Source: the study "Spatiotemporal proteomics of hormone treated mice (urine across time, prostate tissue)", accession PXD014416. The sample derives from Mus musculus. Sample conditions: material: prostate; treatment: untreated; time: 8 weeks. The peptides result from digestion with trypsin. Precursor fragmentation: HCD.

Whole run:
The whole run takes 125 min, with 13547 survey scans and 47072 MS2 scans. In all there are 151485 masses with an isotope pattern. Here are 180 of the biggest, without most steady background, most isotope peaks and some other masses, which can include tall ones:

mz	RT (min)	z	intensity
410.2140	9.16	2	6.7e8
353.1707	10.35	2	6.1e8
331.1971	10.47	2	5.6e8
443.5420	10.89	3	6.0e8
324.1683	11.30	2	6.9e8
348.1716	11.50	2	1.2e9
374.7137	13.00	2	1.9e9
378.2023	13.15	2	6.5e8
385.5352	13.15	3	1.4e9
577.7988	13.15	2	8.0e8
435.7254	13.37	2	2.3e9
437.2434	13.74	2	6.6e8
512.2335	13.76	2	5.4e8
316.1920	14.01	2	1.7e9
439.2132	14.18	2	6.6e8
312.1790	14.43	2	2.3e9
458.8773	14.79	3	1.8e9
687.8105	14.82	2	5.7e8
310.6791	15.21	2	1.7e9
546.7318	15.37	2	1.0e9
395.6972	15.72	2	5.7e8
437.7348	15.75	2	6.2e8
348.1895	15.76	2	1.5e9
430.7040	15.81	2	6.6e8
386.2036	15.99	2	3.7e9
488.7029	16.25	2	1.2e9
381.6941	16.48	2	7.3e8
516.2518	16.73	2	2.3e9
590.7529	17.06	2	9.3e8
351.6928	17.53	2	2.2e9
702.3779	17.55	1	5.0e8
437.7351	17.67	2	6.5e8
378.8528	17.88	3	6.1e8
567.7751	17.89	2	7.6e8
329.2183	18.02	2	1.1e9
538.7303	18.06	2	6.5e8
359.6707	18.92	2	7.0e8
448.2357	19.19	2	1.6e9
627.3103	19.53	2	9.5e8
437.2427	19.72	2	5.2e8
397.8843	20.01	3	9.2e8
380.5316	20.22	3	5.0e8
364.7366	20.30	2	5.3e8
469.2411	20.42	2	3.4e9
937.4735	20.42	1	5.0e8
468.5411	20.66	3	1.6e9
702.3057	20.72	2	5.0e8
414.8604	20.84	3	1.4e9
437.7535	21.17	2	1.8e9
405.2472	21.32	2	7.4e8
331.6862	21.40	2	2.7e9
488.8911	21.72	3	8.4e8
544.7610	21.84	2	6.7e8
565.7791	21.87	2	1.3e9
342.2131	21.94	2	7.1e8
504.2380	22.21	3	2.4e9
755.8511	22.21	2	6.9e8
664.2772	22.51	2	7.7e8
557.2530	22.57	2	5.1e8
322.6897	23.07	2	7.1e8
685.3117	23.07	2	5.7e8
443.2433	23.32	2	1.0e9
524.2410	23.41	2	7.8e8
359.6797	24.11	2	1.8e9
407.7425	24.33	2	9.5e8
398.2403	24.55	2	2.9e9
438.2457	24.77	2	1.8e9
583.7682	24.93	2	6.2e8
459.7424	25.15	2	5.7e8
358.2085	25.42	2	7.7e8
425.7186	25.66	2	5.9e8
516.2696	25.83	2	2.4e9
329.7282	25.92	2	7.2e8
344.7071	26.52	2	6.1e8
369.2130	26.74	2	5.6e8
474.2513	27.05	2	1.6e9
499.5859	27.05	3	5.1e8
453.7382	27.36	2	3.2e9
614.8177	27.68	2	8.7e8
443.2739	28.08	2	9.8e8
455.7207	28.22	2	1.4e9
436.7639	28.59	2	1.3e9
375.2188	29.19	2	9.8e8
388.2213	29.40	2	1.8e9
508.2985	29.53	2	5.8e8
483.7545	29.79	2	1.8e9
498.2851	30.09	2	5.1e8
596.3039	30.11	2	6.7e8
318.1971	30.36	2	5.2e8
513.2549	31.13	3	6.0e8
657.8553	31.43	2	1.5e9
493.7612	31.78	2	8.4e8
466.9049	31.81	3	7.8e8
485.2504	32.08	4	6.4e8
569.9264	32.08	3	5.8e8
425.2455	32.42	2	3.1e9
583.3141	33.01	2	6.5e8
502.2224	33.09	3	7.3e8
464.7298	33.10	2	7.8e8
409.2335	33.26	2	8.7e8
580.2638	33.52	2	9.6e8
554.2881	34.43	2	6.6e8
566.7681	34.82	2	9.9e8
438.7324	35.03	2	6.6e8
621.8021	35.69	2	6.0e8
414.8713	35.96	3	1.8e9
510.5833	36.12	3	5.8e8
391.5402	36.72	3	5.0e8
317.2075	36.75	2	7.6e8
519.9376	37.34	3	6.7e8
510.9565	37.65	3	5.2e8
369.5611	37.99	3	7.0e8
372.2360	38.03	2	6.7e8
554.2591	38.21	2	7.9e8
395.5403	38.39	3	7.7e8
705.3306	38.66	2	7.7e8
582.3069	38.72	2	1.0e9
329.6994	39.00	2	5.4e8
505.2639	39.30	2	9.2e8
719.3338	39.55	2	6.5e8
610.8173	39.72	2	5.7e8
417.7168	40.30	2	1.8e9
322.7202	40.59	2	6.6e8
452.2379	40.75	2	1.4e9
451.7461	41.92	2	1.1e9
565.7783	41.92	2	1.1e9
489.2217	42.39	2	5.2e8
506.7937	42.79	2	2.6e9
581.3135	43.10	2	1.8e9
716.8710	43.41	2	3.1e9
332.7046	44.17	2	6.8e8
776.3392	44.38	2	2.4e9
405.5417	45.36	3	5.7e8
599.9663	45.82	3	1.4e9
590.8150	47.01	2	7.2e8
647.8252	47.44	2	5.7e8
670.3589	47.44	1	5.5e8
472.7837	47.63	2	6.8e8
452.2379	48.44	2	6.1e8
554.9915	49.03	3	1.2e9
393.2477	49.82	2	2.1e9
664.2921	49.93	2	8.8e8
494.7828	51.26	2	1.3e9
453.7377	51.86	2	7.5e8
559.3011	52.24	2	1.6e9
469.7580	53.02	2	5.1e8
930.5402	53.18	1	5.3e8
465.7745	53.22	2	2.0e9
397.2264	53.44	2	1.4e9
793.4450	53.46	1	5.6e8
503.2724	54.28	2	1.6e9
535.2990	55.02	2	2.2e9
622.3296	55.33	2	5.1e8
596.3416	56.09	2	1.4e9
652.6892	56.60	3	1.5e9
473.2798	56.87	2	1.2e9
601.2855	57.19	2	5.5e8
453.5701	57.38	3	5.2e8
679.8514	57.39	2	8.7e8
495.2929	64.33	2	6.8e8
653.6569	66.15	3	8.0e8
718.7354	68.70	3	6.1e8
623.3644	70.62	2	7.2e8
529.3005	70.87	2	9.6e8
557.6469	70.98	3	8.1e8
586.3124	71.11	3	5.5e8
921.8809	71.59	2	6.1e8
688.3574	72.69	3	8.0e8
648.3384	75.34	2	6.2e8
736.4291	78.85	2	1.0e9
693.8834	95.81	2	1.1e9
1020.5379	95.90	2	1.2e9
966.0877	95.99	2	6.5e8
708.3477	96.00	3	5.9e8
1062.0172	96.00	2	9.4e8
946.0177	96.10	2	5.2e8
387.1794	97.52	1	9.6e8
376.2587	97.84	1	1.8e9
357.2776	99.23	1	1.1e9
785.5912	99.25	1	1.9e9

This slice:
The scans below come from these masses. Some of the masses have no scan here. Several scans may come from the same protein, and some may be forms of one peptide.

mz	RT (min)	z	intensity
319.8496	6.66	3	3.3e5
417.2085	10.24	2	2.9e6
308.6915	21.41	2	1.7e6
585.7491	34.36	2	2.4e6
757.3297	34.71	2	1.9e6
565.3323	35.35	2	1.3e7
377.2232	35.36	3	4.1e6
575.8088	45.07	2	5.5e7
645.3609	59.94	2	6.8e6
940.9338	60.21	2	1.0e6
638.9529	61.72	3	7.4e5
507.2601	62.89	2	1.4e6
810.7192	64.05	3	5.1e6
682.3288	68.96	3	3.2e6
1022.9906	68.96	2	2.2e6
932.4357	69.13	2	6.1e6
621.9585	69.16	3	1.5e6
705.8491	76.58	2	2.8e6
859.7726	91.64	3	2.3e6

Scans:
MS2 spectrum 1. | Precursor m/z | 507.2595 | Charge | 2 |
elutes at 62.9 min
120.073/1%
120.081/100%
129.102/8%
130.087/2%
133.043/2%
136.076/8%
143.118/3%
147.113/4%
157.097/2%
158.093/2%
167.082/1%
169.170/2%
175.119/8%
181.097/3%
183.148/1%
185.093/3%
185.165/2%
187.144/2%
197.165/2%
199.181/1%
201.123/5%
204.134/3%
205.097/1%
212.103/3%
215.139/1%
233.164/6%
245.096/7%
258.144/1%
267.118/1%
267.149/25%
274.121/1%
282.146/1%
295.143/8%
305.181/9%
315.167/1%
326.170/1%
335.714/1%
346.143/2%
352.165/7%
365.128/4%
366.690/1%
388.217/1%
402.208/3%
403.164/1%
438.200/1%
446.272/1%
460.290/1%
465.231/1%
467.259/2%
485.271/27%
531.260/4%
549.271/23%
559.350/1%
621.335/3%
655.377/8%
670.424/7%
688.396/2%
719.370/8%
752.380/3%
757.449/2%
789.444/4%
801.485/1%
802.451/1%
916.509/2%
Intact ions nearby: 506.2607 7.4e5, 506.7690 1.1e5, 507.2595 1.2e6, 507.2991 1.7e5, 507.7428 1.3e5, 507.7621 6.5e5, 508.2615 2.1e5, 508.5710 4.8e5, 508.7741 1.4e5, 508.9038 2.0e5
Ion assignments:
120.081,Imm-F
129.102,y1-H2O
130.087,y1-NH3
147.113,y1
204.134,y2
205.097,internal FG
245.096,internal PM[Oxidation]
267.149,a2
295.143,b2
305.181,y3
346.143,internal PM[Oxidation]T
352.165,b3
388.217,y4-CH4SO
403.164,internal PM[Oxidation]TG
485.271,y5-CH4SO
531.260,y5-H2O
549.271,y5
655.377,y7-CH4SO
719.370,y7
Top hit: FFGLPM[Oxidation]TGK 0.99

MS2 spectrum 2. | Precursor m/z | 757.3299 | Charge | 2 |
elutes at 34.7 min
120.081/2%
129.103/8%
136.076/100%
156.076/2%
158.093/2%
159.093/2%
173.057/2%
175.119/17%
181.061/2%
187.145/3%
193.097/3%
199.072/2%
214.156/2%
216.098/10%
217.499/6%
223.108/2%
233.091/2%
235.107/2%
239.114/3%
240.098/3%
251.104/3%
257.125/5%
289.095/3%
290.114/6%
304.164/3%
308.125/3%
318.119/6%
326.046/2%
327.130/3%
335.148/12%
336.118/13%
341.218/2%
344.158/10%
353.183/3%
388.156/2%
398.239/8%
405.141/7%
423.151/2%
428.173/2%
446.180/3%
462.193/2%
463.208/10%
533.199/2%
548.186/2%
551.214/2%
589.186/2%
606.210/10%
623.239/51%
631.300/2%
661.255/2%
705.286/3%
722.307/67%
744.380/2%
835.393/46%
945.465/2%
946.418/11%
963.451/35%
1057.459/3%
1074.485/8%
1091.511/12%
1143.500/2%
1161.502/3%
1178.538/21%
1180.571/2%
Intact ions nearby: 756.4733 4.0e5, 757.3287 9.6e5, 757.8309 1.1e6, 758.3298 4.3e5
Ion assignments:
136.076,Imm-Y
158.093,y1-NH3
173.057,b2
175.119,y1
216.098,internal SQ
223.108,internal YS-CO
233.091,internal YS-H2O
251.104,internal YS
257.125,internal QQ
289.095,internal C[Carbamidomethyl]Q
308.125,a3
318.119,y2-NH3
335.148,y2
336.118,b3
341.218,internal QIV
344.158,internal SQQ
405.141,b4-H2O
423.151,b4
446.180,y3-NH3
463.208,y3
533.199,b5-H2O
551.214,b5
606.210,y4-NH3
623.239,y4
661.255,b6-H2O
705.286,y5-NH3
722.307,y5
835.393,y6
946.418,y7-NH3
963.451,y7
1074.485,y8-NH3
1091.511,y8
1161.502,b10-H2O
1178.538,y9
Top hit: DGYSQQIVC[Carbamidomethyl]QC[Carbamidomethyl]R 0.99

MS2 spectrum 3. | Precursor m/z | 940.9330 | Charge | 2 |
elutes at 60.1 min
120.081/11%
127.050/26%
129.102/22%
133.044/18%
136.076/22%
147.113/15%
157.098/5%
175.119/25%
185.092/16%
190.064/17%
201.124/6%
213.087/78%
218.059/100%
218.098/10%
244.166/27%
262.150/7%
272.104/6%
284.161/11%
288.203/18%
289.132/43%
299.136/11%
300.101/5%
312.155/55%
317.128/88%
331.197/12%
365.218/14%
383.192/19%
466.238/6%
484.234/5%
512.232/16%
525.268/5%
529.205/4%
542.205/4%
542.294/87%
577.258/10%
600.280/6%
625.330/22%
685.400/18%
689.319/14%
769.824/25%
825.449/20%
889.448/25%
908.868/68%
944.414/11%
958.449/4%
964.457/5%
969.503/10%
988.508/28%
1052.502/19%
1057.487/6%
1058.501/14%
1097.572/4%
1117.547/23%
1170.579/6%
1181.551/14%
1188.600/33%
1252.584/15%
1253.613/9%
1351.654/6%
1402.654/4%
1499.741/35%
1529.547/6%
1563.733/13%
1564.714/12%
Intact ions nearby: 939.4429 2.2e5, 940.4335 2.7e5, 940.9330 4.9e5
Ion assignments:
129.102,y1-H2O
133.044,a1
136.076,Imm-Y
147.113,y1
157.098,internal GV
185.092,internal SP
190.064,a2
201.124,internal SL
213.087,internal PD
218.059,b2
244.166,y2
289.132,a3
299.136,internal PNS
312.155,internal VPD
317.128,b3
331.197,y3
383.192,internal PDVA
512.232,internal PDVAE
525.268,y5-NH3
529.205,b5
542.294,y5
625.330,y6-CH4SO
825.449,y8-CH4SO
889.448,y8
988.508,y9-CH4SO
1052.502,y9
1117.547,y10-CH4SO
1181.551,y10
1252.584,y11
1351.654,y12
1499.741,y14-CH4SO
1563.733,y14
Top hit: C[Carbamidomethyl]GVPDVAEYSLM[Oxidation]PNSPK at M+1 0.99

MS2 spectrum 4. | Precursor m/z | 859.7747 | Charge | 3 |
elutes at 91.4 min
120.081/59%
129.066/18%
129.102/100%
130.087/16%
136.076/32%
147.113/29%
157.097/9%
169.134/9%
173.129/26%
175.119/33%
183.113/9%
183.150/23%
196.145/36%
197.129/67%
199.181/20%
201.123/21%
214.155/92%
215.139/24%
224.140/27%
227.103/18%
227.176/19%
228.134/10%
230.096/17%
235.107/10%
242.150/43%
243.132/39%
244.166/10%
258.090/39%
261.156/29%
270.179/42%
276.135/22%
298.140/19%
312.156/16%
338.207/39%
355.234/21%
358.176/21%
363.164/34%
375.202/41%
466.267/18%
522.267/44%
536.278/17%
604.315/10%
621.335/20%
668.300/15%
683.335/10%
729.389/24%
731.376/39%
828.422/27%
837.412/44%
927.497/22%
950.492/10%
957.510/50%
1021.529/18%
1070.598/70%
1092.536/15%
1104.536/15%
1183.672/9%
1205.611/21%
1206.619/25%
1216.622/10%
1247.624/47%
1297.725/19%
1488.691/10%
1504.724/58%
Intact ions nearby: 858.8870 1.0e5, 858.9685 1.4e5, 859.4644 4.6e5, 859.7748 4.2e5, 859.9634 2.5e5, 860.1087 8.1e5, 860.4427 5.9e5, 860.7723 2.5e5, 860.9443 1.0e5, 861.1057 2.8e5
Ion assignments:
120.081,Imm-F
129.102,y1-H2O
130.087,y1-NH3
147.113,y1
173.129,internal IS-CO
183.113,internal IS-H2O
199.181,internal LL-CO
201.123,internal IS
214.155,a2
215.139,internal LE-CO
224.140,b2-H2O
227.103,internal PE
227.176,internal LL
228.134,internal QV
230.096,internal PC[Carbamidomethyl]-CO
235.107,internal SF
242.150,b2
243.132,internal LE
258.090,internal PC[Carbamidomethyl]
261.156,y2
276.135,internal FQ
298.140,internal PEA
338.207,b3-NH3
355.234,b3
358.176,y3-NH3
363.164,internal SFQ
375.202,y3
466.267,b4-H2O
522.267,y4
604.315,y5-NH3
621.335,y5
828.422,b7-H2O
837.412,y7
927.497,b8-H2O
950.492,y8
1021.529,y9
1216.622,y21-NH3 2+
1247.624,y11
1504.724,y13
Top hit: QLLESFQVKPC[Carbamidomethyl]PEAISEVFNNK 0.99

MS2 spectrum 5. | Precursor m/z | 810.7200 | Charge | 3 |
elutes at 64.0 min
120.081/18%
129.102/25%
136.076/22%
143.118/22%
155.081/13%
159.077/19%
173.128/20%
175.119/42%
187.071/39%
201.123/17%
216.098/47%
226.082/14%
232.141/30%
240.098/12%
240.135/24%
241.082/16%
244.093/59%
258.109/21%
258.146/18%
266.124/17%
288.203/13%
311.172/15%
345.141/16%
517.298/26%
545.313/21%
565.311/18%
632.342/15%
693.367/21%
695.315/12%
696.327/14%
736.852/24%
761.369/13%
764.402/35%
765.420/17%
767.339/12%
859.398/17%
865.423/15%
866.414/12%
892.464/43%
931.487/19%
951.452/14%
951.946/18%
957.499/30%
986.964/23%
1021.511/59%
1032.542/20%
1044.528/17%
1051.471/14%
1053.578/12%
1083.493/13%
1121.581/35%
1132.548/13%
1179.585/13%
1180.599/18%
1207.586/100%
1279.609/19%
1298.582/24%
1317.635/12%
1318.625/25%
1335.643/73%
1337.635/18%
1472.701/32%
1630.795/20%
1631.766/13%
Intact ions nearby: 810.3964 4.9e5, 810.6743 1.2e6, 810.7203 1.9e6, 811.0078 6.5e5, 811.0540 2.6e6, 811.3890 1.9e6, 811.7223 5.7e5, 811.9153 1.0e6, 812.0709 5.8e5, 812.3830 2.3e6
Ion assignments:
136.076,Imm-Y
159.077,internal SA
173.128,a2
175.119,y1
201.123,b2
216.098,internal SQ
240.098,internal QE-H2O
240.135,internal VSA-H2O
244.093,internal AGD
258.109,internal QE
258.146,internal VSA
266.124,internal HQ
288.203,y2
311.172,b3-H2O
345.141,internal SQE
565.311,y4
693.367,y5
696.327,b13-H2O 2+
736.852,y11 2+
764.402,y6
865.423,y14 2+
892.464,y7
951.452,y16 2+
951.946,y16 2+ isotope
986.964,y17 2+
1021.511,y8
1207.586,y9
1317.635,y10-H2O
1318.625,y10-NH3
1335.643,y10
1472.701,y11
Top hit: LSQEAGDVSAHQWEQAQNYLR 0.99

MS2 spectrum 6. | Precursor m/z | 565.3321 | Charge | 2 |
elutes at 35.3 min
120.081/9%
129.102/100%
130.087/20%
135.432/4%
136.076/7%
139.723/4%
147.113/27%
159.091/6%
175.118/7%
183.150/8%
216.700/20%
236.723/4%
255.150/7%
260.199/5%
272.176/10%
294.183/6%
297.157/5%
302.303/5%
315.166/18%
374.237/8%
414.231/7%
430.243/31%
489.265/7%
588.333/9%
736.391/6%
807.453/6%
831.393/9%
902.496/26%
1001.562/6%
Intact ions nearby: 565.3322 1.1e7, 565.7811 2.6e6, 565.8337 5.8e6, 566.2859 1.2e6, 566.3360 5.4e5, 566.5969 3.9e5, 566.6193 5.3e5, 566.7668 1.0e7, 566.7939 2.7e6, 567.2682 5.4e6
Ion assignments:
129.102,y1-H2O
130.087,y1-NH3
147.113,y1
260.199,y2
297.157,internal NSL-H2O
315.166,internal NSL
374.237,y3
489.265,y4
588.333,y5
902.496,y8
1001.562,y9
Top hit: KVNSLVDNLK 0.99

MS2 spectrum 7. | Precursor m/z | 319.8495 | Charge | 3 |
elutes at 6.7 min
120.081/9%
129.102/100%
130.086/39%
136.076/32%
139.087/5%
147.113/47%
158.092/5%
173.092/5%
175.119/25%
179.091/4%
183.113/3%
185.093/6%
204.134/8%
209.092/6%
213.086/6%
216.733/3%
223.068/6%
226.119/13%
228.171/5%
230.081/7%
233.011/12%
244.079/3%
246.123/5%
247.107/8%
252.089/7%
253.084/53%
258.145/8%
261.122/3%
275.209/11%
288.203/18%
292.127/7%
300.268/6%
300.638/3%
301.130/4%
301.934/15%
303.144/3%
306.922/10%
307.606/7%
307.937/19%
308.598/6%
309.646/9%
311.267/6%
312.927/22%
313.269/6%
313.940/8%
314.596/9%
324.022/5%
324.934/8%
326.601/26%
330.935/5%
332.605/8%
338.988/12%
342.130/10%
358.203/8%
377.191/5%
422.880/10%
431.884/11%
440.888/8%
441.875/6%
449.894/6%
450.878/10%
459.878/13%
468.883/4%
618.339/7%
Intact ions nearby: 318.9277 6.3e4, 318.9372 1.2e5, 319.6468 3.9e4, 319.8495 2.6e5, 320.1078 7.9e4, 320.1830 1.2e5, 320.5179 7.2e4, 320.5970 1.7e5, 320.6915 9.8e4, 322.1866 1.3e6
Ion assignments:
129.102,y1-H2O
130.086,y1-NH3
147.113,y1
226.119,b2-NH3
275.209,y2
358.203,y6 2+
618.339,y5
Top hit: KNPDEVKK 0.99

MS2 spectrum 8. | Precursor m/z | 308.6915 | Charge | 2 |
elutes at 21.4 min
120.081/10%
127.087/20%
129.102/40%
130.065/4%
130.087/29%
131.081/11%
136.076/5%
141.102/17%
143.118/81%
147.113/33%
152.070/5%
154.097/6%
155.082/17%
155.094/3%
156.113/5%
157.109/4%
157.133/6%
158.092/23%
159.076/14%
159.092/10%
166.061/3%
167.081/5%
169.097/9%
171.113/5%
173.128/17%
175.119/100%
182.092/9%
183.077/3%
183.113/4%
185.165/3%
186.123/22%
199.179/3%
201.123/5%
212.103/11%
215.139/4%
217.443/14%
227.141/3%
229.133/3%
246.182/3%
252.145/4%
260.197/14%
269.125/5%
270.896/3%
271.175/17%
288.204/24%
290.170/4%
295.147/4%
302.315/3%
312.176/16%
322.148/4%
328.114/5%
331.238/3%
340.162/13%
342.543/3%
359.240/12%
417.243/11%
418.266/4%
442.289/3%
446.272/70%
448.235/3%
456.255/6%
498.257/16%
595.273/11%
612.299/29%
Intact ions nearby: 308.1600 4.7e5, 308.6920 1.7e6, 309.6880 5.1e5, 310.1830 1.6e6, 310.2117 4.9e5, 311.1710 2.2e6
Ion assignments: nothing assigned
Top hit: no confident match

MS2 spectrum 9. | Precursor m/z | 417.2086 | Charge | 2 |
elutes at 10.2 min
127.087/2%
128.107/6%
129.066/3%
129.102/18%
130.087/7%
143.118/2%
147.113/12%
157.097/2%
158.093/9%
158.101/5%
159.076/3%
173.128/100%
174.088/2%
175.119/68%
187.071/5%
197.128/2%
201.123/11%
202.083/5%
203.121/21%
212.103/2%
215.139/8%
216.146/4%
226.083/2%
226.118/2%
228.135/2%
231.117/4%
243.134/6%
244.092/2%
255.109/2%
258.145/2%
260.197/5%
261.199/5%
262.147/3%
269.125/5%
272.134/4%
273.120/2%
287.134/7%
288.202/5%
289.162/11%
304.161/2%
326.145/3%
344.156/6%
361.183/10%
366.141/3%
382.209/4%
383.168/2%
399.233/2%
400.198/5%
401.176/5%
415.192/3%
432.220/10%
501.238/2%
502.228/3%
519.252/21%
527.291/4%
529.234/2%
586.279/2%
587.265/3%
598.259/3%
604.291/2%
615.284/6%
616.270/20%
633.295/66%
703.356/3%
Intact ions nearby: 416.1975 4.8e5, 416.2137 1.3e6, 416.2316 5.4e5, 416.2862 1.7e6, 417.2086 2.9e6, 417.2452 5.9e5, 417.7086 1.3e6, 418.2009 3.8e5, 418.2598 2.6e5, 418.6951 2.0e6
Ion assignments:
129.066,internal AG
158.093,y1-NH3
159.076,internal SA
173.128,a2
174.088,internal NS-CO
175.119,y1
187.071,internal GE
201.123,b2
202.083,internal NS
228.135,internal LN
255.109,internal NSA-H2O
273.120,internal NSA
287.134,y2-NH3
304.161,y2
344.156,y3-NH3
361.183,y3
415.192,y4-NH3
432.220,y4
501.238,y5-H2O
502.228,y5-NH3
519.252,y5
615.284,y6-H2O
616.270,y6-NH3
633.295,y6
Top hit: SLNSAGER 0.99

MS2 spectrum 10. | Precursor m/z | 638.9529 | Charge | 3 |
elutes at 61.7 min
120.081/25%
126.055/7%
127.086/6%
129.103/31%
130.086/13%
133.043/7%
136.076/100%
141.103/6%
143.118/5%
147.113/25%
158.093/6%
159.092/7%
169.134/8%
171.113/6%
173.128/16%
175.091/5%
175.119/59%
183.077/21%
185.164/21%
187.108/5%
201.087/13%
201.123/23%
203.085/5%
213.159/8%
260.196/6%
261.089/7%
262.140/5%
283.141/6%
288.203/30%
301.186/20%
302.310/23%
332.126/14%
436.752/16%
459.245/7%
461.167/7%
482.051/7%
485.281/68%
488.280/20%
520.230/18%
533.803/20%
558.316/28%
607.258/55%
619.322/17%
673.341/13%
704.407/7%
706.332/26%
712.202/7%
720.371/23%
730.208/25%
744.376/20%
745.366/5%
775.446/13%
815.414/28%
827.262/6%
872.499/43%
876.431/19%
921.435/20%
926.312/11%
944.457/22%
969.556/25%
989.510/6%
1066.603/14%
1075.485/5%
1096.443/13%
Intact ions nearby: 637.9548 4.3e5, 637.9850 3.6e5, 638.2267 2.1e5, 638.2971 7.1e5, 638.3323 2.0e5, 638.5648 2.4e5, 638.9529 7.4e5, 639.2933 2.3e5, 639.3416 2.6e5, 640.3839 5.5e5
Ion assignments:
133.043,a1
158.093,y1-NH3
175.119,y1
520.230,y4
607.258,y5
706.332,y6
712.202,b6-H2O
730.208,b6
827.262,b7
876.431,y8
989.510,y9
1096.443,b10
Top hit: C[Carbamidomethyl]DSHDDPVLGLVSGQC[Carbamidomethyl]R 0.99

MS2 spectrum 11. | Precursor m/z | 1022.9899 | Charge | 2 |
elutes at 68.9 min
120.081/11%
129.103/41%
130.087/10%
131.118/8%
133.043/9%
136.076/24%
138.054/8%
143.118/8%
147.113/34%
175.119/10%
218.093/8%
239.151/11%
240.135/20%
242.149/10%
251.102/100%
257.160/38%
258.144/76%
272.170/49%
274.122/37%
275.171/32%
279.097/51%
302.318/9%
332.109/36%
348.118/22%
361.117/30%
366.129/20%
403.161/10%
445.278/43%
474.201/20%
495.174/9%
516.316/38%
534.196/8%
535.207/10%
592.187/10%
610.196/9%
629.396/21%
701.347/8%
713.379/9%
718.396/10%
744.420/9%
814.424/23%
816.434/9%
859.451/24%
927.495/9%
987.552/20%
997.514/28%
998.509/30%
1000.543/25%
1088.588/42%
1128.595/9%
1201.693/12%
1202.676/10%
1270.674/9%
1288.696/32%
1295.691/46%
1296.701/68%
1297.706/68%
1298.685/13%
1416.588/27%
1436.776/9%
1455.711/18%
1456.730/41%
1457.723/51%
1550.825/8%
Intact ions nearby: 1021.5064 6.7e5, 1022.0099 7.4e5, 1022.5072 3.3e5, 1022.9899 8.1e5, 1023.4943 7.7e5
Ion assignments:
120.081,Imm-F
129.103,y1-H2O
130.087,y1-NH3
136.076,Imm-Y
147.113,y1
242.149,internal IQ
251.102,a2
257.160,y2-H2O
258.144,y2-NH3
275.171,y2
279.097,b2
332.109,internal SED
348.118,b3-H2O
366.129,b3
445.278,y4
495.174,b4
516.316,y5
592.187,b5-H2O
610.196,b5
629.396,y6
718.396,y13 2+
744.420,y7
859.451,y8
987.552,y9
1088.588,y10
1201.693,y11
1288.696,y12
1416.588,b12
1550.825,y14
Top hit: DYSEDFSLTKDDIAGIQK 0.99

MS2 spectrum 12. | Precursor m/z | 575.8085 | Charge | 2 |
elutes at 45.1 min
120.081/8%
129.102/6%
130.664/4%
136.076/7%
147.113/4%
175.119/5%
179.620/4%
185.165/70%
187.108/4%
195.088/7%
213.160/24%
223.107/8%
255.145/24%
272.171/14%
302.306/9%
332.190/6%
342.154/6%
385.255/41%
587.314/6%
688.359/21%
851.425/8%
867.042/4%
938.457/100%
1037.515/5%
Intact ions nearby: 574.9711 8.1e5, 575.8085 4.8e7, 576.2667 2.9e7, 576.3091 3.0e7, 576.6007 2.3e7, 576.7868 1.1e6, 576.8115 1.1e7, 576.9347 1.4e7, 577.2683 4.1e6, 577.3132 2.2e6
Ion assignments:
136.076,Imm-Y
175.119,y1
185.165,a2
187.108,internal VS
213.160,b2
255.145,y2-NH3
272.171,y2
385.255,y3
587.314,y5
688.359,y6
851.425,y7
938.457,y8
Top hit: IVSYTSDLPR 0.99

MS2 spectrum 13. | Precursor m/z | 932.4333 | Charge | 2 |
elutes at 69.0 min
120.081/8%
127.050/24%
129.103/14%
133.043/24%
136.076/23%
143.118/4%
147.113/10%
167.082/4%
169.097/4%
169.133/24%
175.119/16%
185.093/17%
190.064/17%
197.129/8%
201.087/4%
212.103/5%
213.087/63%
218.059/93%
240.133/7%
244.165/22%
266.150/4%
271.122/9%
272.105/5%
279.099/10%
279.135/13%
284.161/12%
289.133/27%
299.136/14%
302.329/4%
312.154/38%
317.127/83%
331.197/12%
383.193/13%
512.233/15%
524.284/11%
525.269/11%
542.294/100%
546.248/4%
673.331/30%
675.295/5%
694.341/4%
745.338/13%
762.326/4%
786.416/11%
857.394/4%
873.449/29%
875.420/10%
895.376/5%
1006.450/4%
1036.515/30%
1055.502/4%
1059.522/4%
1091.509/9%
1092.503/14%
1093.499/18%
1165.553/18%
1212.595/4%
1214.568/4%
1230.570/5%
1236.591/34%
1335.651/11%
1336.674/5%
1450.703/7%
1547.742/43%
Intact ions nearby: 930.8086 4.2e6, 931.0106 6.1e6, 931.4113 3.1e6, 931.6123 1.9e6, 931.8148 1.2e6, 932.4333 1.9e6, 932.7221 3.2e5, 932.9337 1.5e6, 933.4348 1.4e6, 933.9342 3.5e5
Ion assignments:
129.103,y1-H2O
133.043,a1
136.076,Imm-Y
147.113,y1
167.082,internal SP-H2O
169.133,internal VP-CO
185.093,internal SP
190.064,a2
197.129,internal VP
201.087,internal AE
212.103,internal PN
213.087,internal PD
218.059,b2
244.165,y2
289.133,a3
299.136,internal PNS
312.154,internal VPD
317.127,b3
331.197,y3
383.193,internal PDVA
512.233,internal PDVAE
524.284,y5-H2O
525.269,y5-NH3
542.294,y5
673.331,y6
675.295,internal PDVAEY
786.416,y7
873.449,y8
1036.515,y9
1165.553,y10
1236.591,y11
1335.651,y12
1547.742,y14
Top hit: C[Carbamidomethyl]GVPDVAEYSLMPNSPK 0.99

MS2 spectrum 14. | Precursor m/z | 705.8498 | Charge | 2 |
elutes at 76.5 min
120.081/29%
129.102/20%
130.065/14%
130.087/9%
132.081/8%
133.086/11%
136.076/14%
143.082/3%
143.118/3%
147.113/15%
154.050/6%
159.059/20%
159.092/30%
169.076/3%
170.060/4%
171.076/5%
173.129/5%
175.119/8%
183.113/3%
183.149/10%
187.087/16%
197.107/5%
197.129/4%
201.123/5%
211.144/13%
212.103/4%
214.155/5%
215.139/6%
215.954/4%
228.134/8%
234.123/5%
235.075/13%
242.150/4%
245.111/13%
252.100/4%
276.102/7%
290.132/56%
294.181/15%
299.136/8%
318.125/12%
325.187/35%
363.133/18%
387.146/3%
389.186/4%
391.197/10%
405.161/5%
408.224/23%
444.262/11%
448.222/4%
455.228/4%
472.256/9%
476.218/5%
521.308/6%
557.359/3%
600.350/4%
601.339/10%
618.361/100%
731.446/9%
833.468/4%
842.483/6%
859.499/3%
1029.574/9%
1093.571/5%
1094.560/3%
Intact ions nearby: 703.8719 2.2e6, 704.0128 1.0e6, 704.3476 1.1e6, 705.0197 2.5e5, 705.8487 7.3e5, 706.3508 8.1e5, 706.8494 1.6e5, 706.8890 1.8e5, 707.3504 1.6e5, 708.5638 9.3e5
Ion assignments:
120.081,Imm-F
129.102,y1-H2O
130.087,y1-NH3
147.113,y1
159.092,Imm-W
183.149,internal IP-CO
211.144,internal IP
214.155,internal QI-CO
228.134,internal LN
235.075,internal SM[Oxidation]
242.150,internal QI
276.102,internal M[Oxidation]Q
290.132,a2
294.181,y2
318.125,b2
325.187,internal PLN
363.133,internal SM[Oxidation]Q
387.146,b3-H2O
389.186,internal M[Oxidation]QI
391.197,y3-NH3
405.161,b3
408.224,y3
472.256,internal PLNF
476.218,internal SM[Oxidation]QI
521.308,y4
601.339,y5-NH3
618.361,y5
731.446,y6
842.483,y7-NH3
859.499,y7
1029.574,y9-CH4SO
1093.571,y9
Top hit: MWSM[Oxidation]QIPLNFK 0.98

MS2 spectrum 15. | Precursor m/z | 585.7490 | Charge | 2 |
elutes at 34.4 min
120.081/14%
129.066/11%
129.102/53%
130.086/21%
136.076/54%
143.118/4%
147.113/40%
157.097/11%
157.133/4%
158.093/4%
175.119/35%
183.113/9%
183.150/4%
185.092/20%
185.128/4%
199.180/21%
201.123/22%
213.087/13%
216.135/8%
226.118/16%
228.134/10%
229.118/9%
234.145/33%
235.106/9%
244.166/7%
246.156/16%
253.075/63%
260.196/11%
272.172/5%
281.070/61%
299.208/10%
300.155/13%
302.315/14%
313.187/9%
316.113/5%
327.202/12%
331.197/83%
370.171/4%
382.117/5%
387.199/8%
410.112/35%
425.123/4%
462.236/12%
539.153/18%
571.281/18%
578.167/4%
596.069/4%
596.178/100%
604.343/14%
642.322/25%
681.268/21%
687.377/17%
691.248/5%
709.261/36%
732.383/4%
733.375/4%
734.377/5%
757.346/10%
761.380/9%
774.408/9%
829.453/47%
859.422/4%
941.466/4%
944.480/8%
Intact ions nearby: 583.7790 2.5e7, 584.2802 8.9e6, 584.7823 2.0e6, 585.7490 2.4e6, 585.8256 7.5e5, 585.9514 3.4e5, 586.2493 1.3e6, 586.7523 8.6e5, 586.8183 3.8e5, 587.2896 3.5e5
Ion assignments:
129.102,y1-H2O
130.086,y1-NH3
147.113,y1
157.097,internal PS-CO
185.092,internal PS
216.135,y2-H2O
234.145,y2
253.075,a2
281.070,b2
300.155,internal EGL
313.187,y3-H2O
316.113,internal EEG
331.197,y3
382.117,a3
410.112,b3
462.236,y4
539.153,b4
578.167,b5-H2O
596.178,b5
681.268,a6
691.248,b6-H2O
709.261,b6
761.380,y7
Top hit: C[Pyro-carbamidomethyl]HEEGLMPSK 0.75

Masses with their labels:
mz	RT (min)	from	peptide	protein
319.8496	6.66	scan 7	KNPDEVKK	Pvalb
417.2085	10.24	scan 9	SLNSAGER	Lamb2
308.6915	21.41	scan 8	unknown	-
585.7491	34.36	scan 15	C[Pyro-carbamidomethyl]HEEGLMPSK (uncertain)	Lamb2, if the peptide is right
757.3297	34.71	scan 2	DGYSQQIVC[Carbamidomethyl]QC[Carbamidomethyl]R	Lamb2
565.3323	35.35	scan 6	KVNSLVDNLK	Mmp7
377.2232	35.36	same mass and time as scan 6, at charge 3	KVNSLVDNLK	Mmp7
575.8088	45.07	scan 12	IVSYTSDLPR	Mmp7
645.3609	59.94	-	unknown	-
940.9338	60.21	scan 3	C[Carbamidomethyl]GVPDVAEYSLM[Oxidation]PNSPK at M+1	Mmp7
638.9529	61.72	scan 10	C[Carbamidomethyl]DSHDDPVLGLVSGQC[Carbamidomethyl]R	Lamb2
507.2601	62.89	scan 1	FFGLPM[Oxidation]TGK	Mmp7
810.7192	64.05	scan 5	LSQEAGDVSAHQWEQAQNYLR	Mmp7
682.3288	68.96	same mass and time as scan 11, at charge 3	DYSEDFSLTKDDIAGIQK	Mmp7
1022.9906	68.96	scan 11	DYSEDFSLTKDDIAGIQK	Mmp7
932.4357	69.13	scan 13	C[Carbamidomethyl]GVPDVAEYSLMPNSPK	Mmp7
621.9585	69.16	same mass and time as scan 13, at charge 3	C[Carbamidomethyl]GVPDVAEYSLMPNSPK	Mmp7
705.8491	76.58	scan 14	MWSM[Oxidation]QIPLNFK	Mmp7
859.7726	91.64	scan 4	QLLESFQVKPC[Carbamidomethyl]PEAISEVFNNK	Cd9

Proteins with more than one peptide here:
- Scans 1, 3, 5, 6, 11, 12, 13 and 14: 7 peptides of Matrilysin (Mmp7, Q10738). These scans cover residues 20-40, 51-60, 65-73, 87-103, 113-122, 135-145 and 239-256 of its 264 residues.
- Scans 2, 9 and 10: 3 peptides of Laminin subunit beta-2 (Lamb2, Q61292). These scans cover residues 426-442, 947-958 and 1653-1660 of its 1799 residues. Scan 15 may belong here too.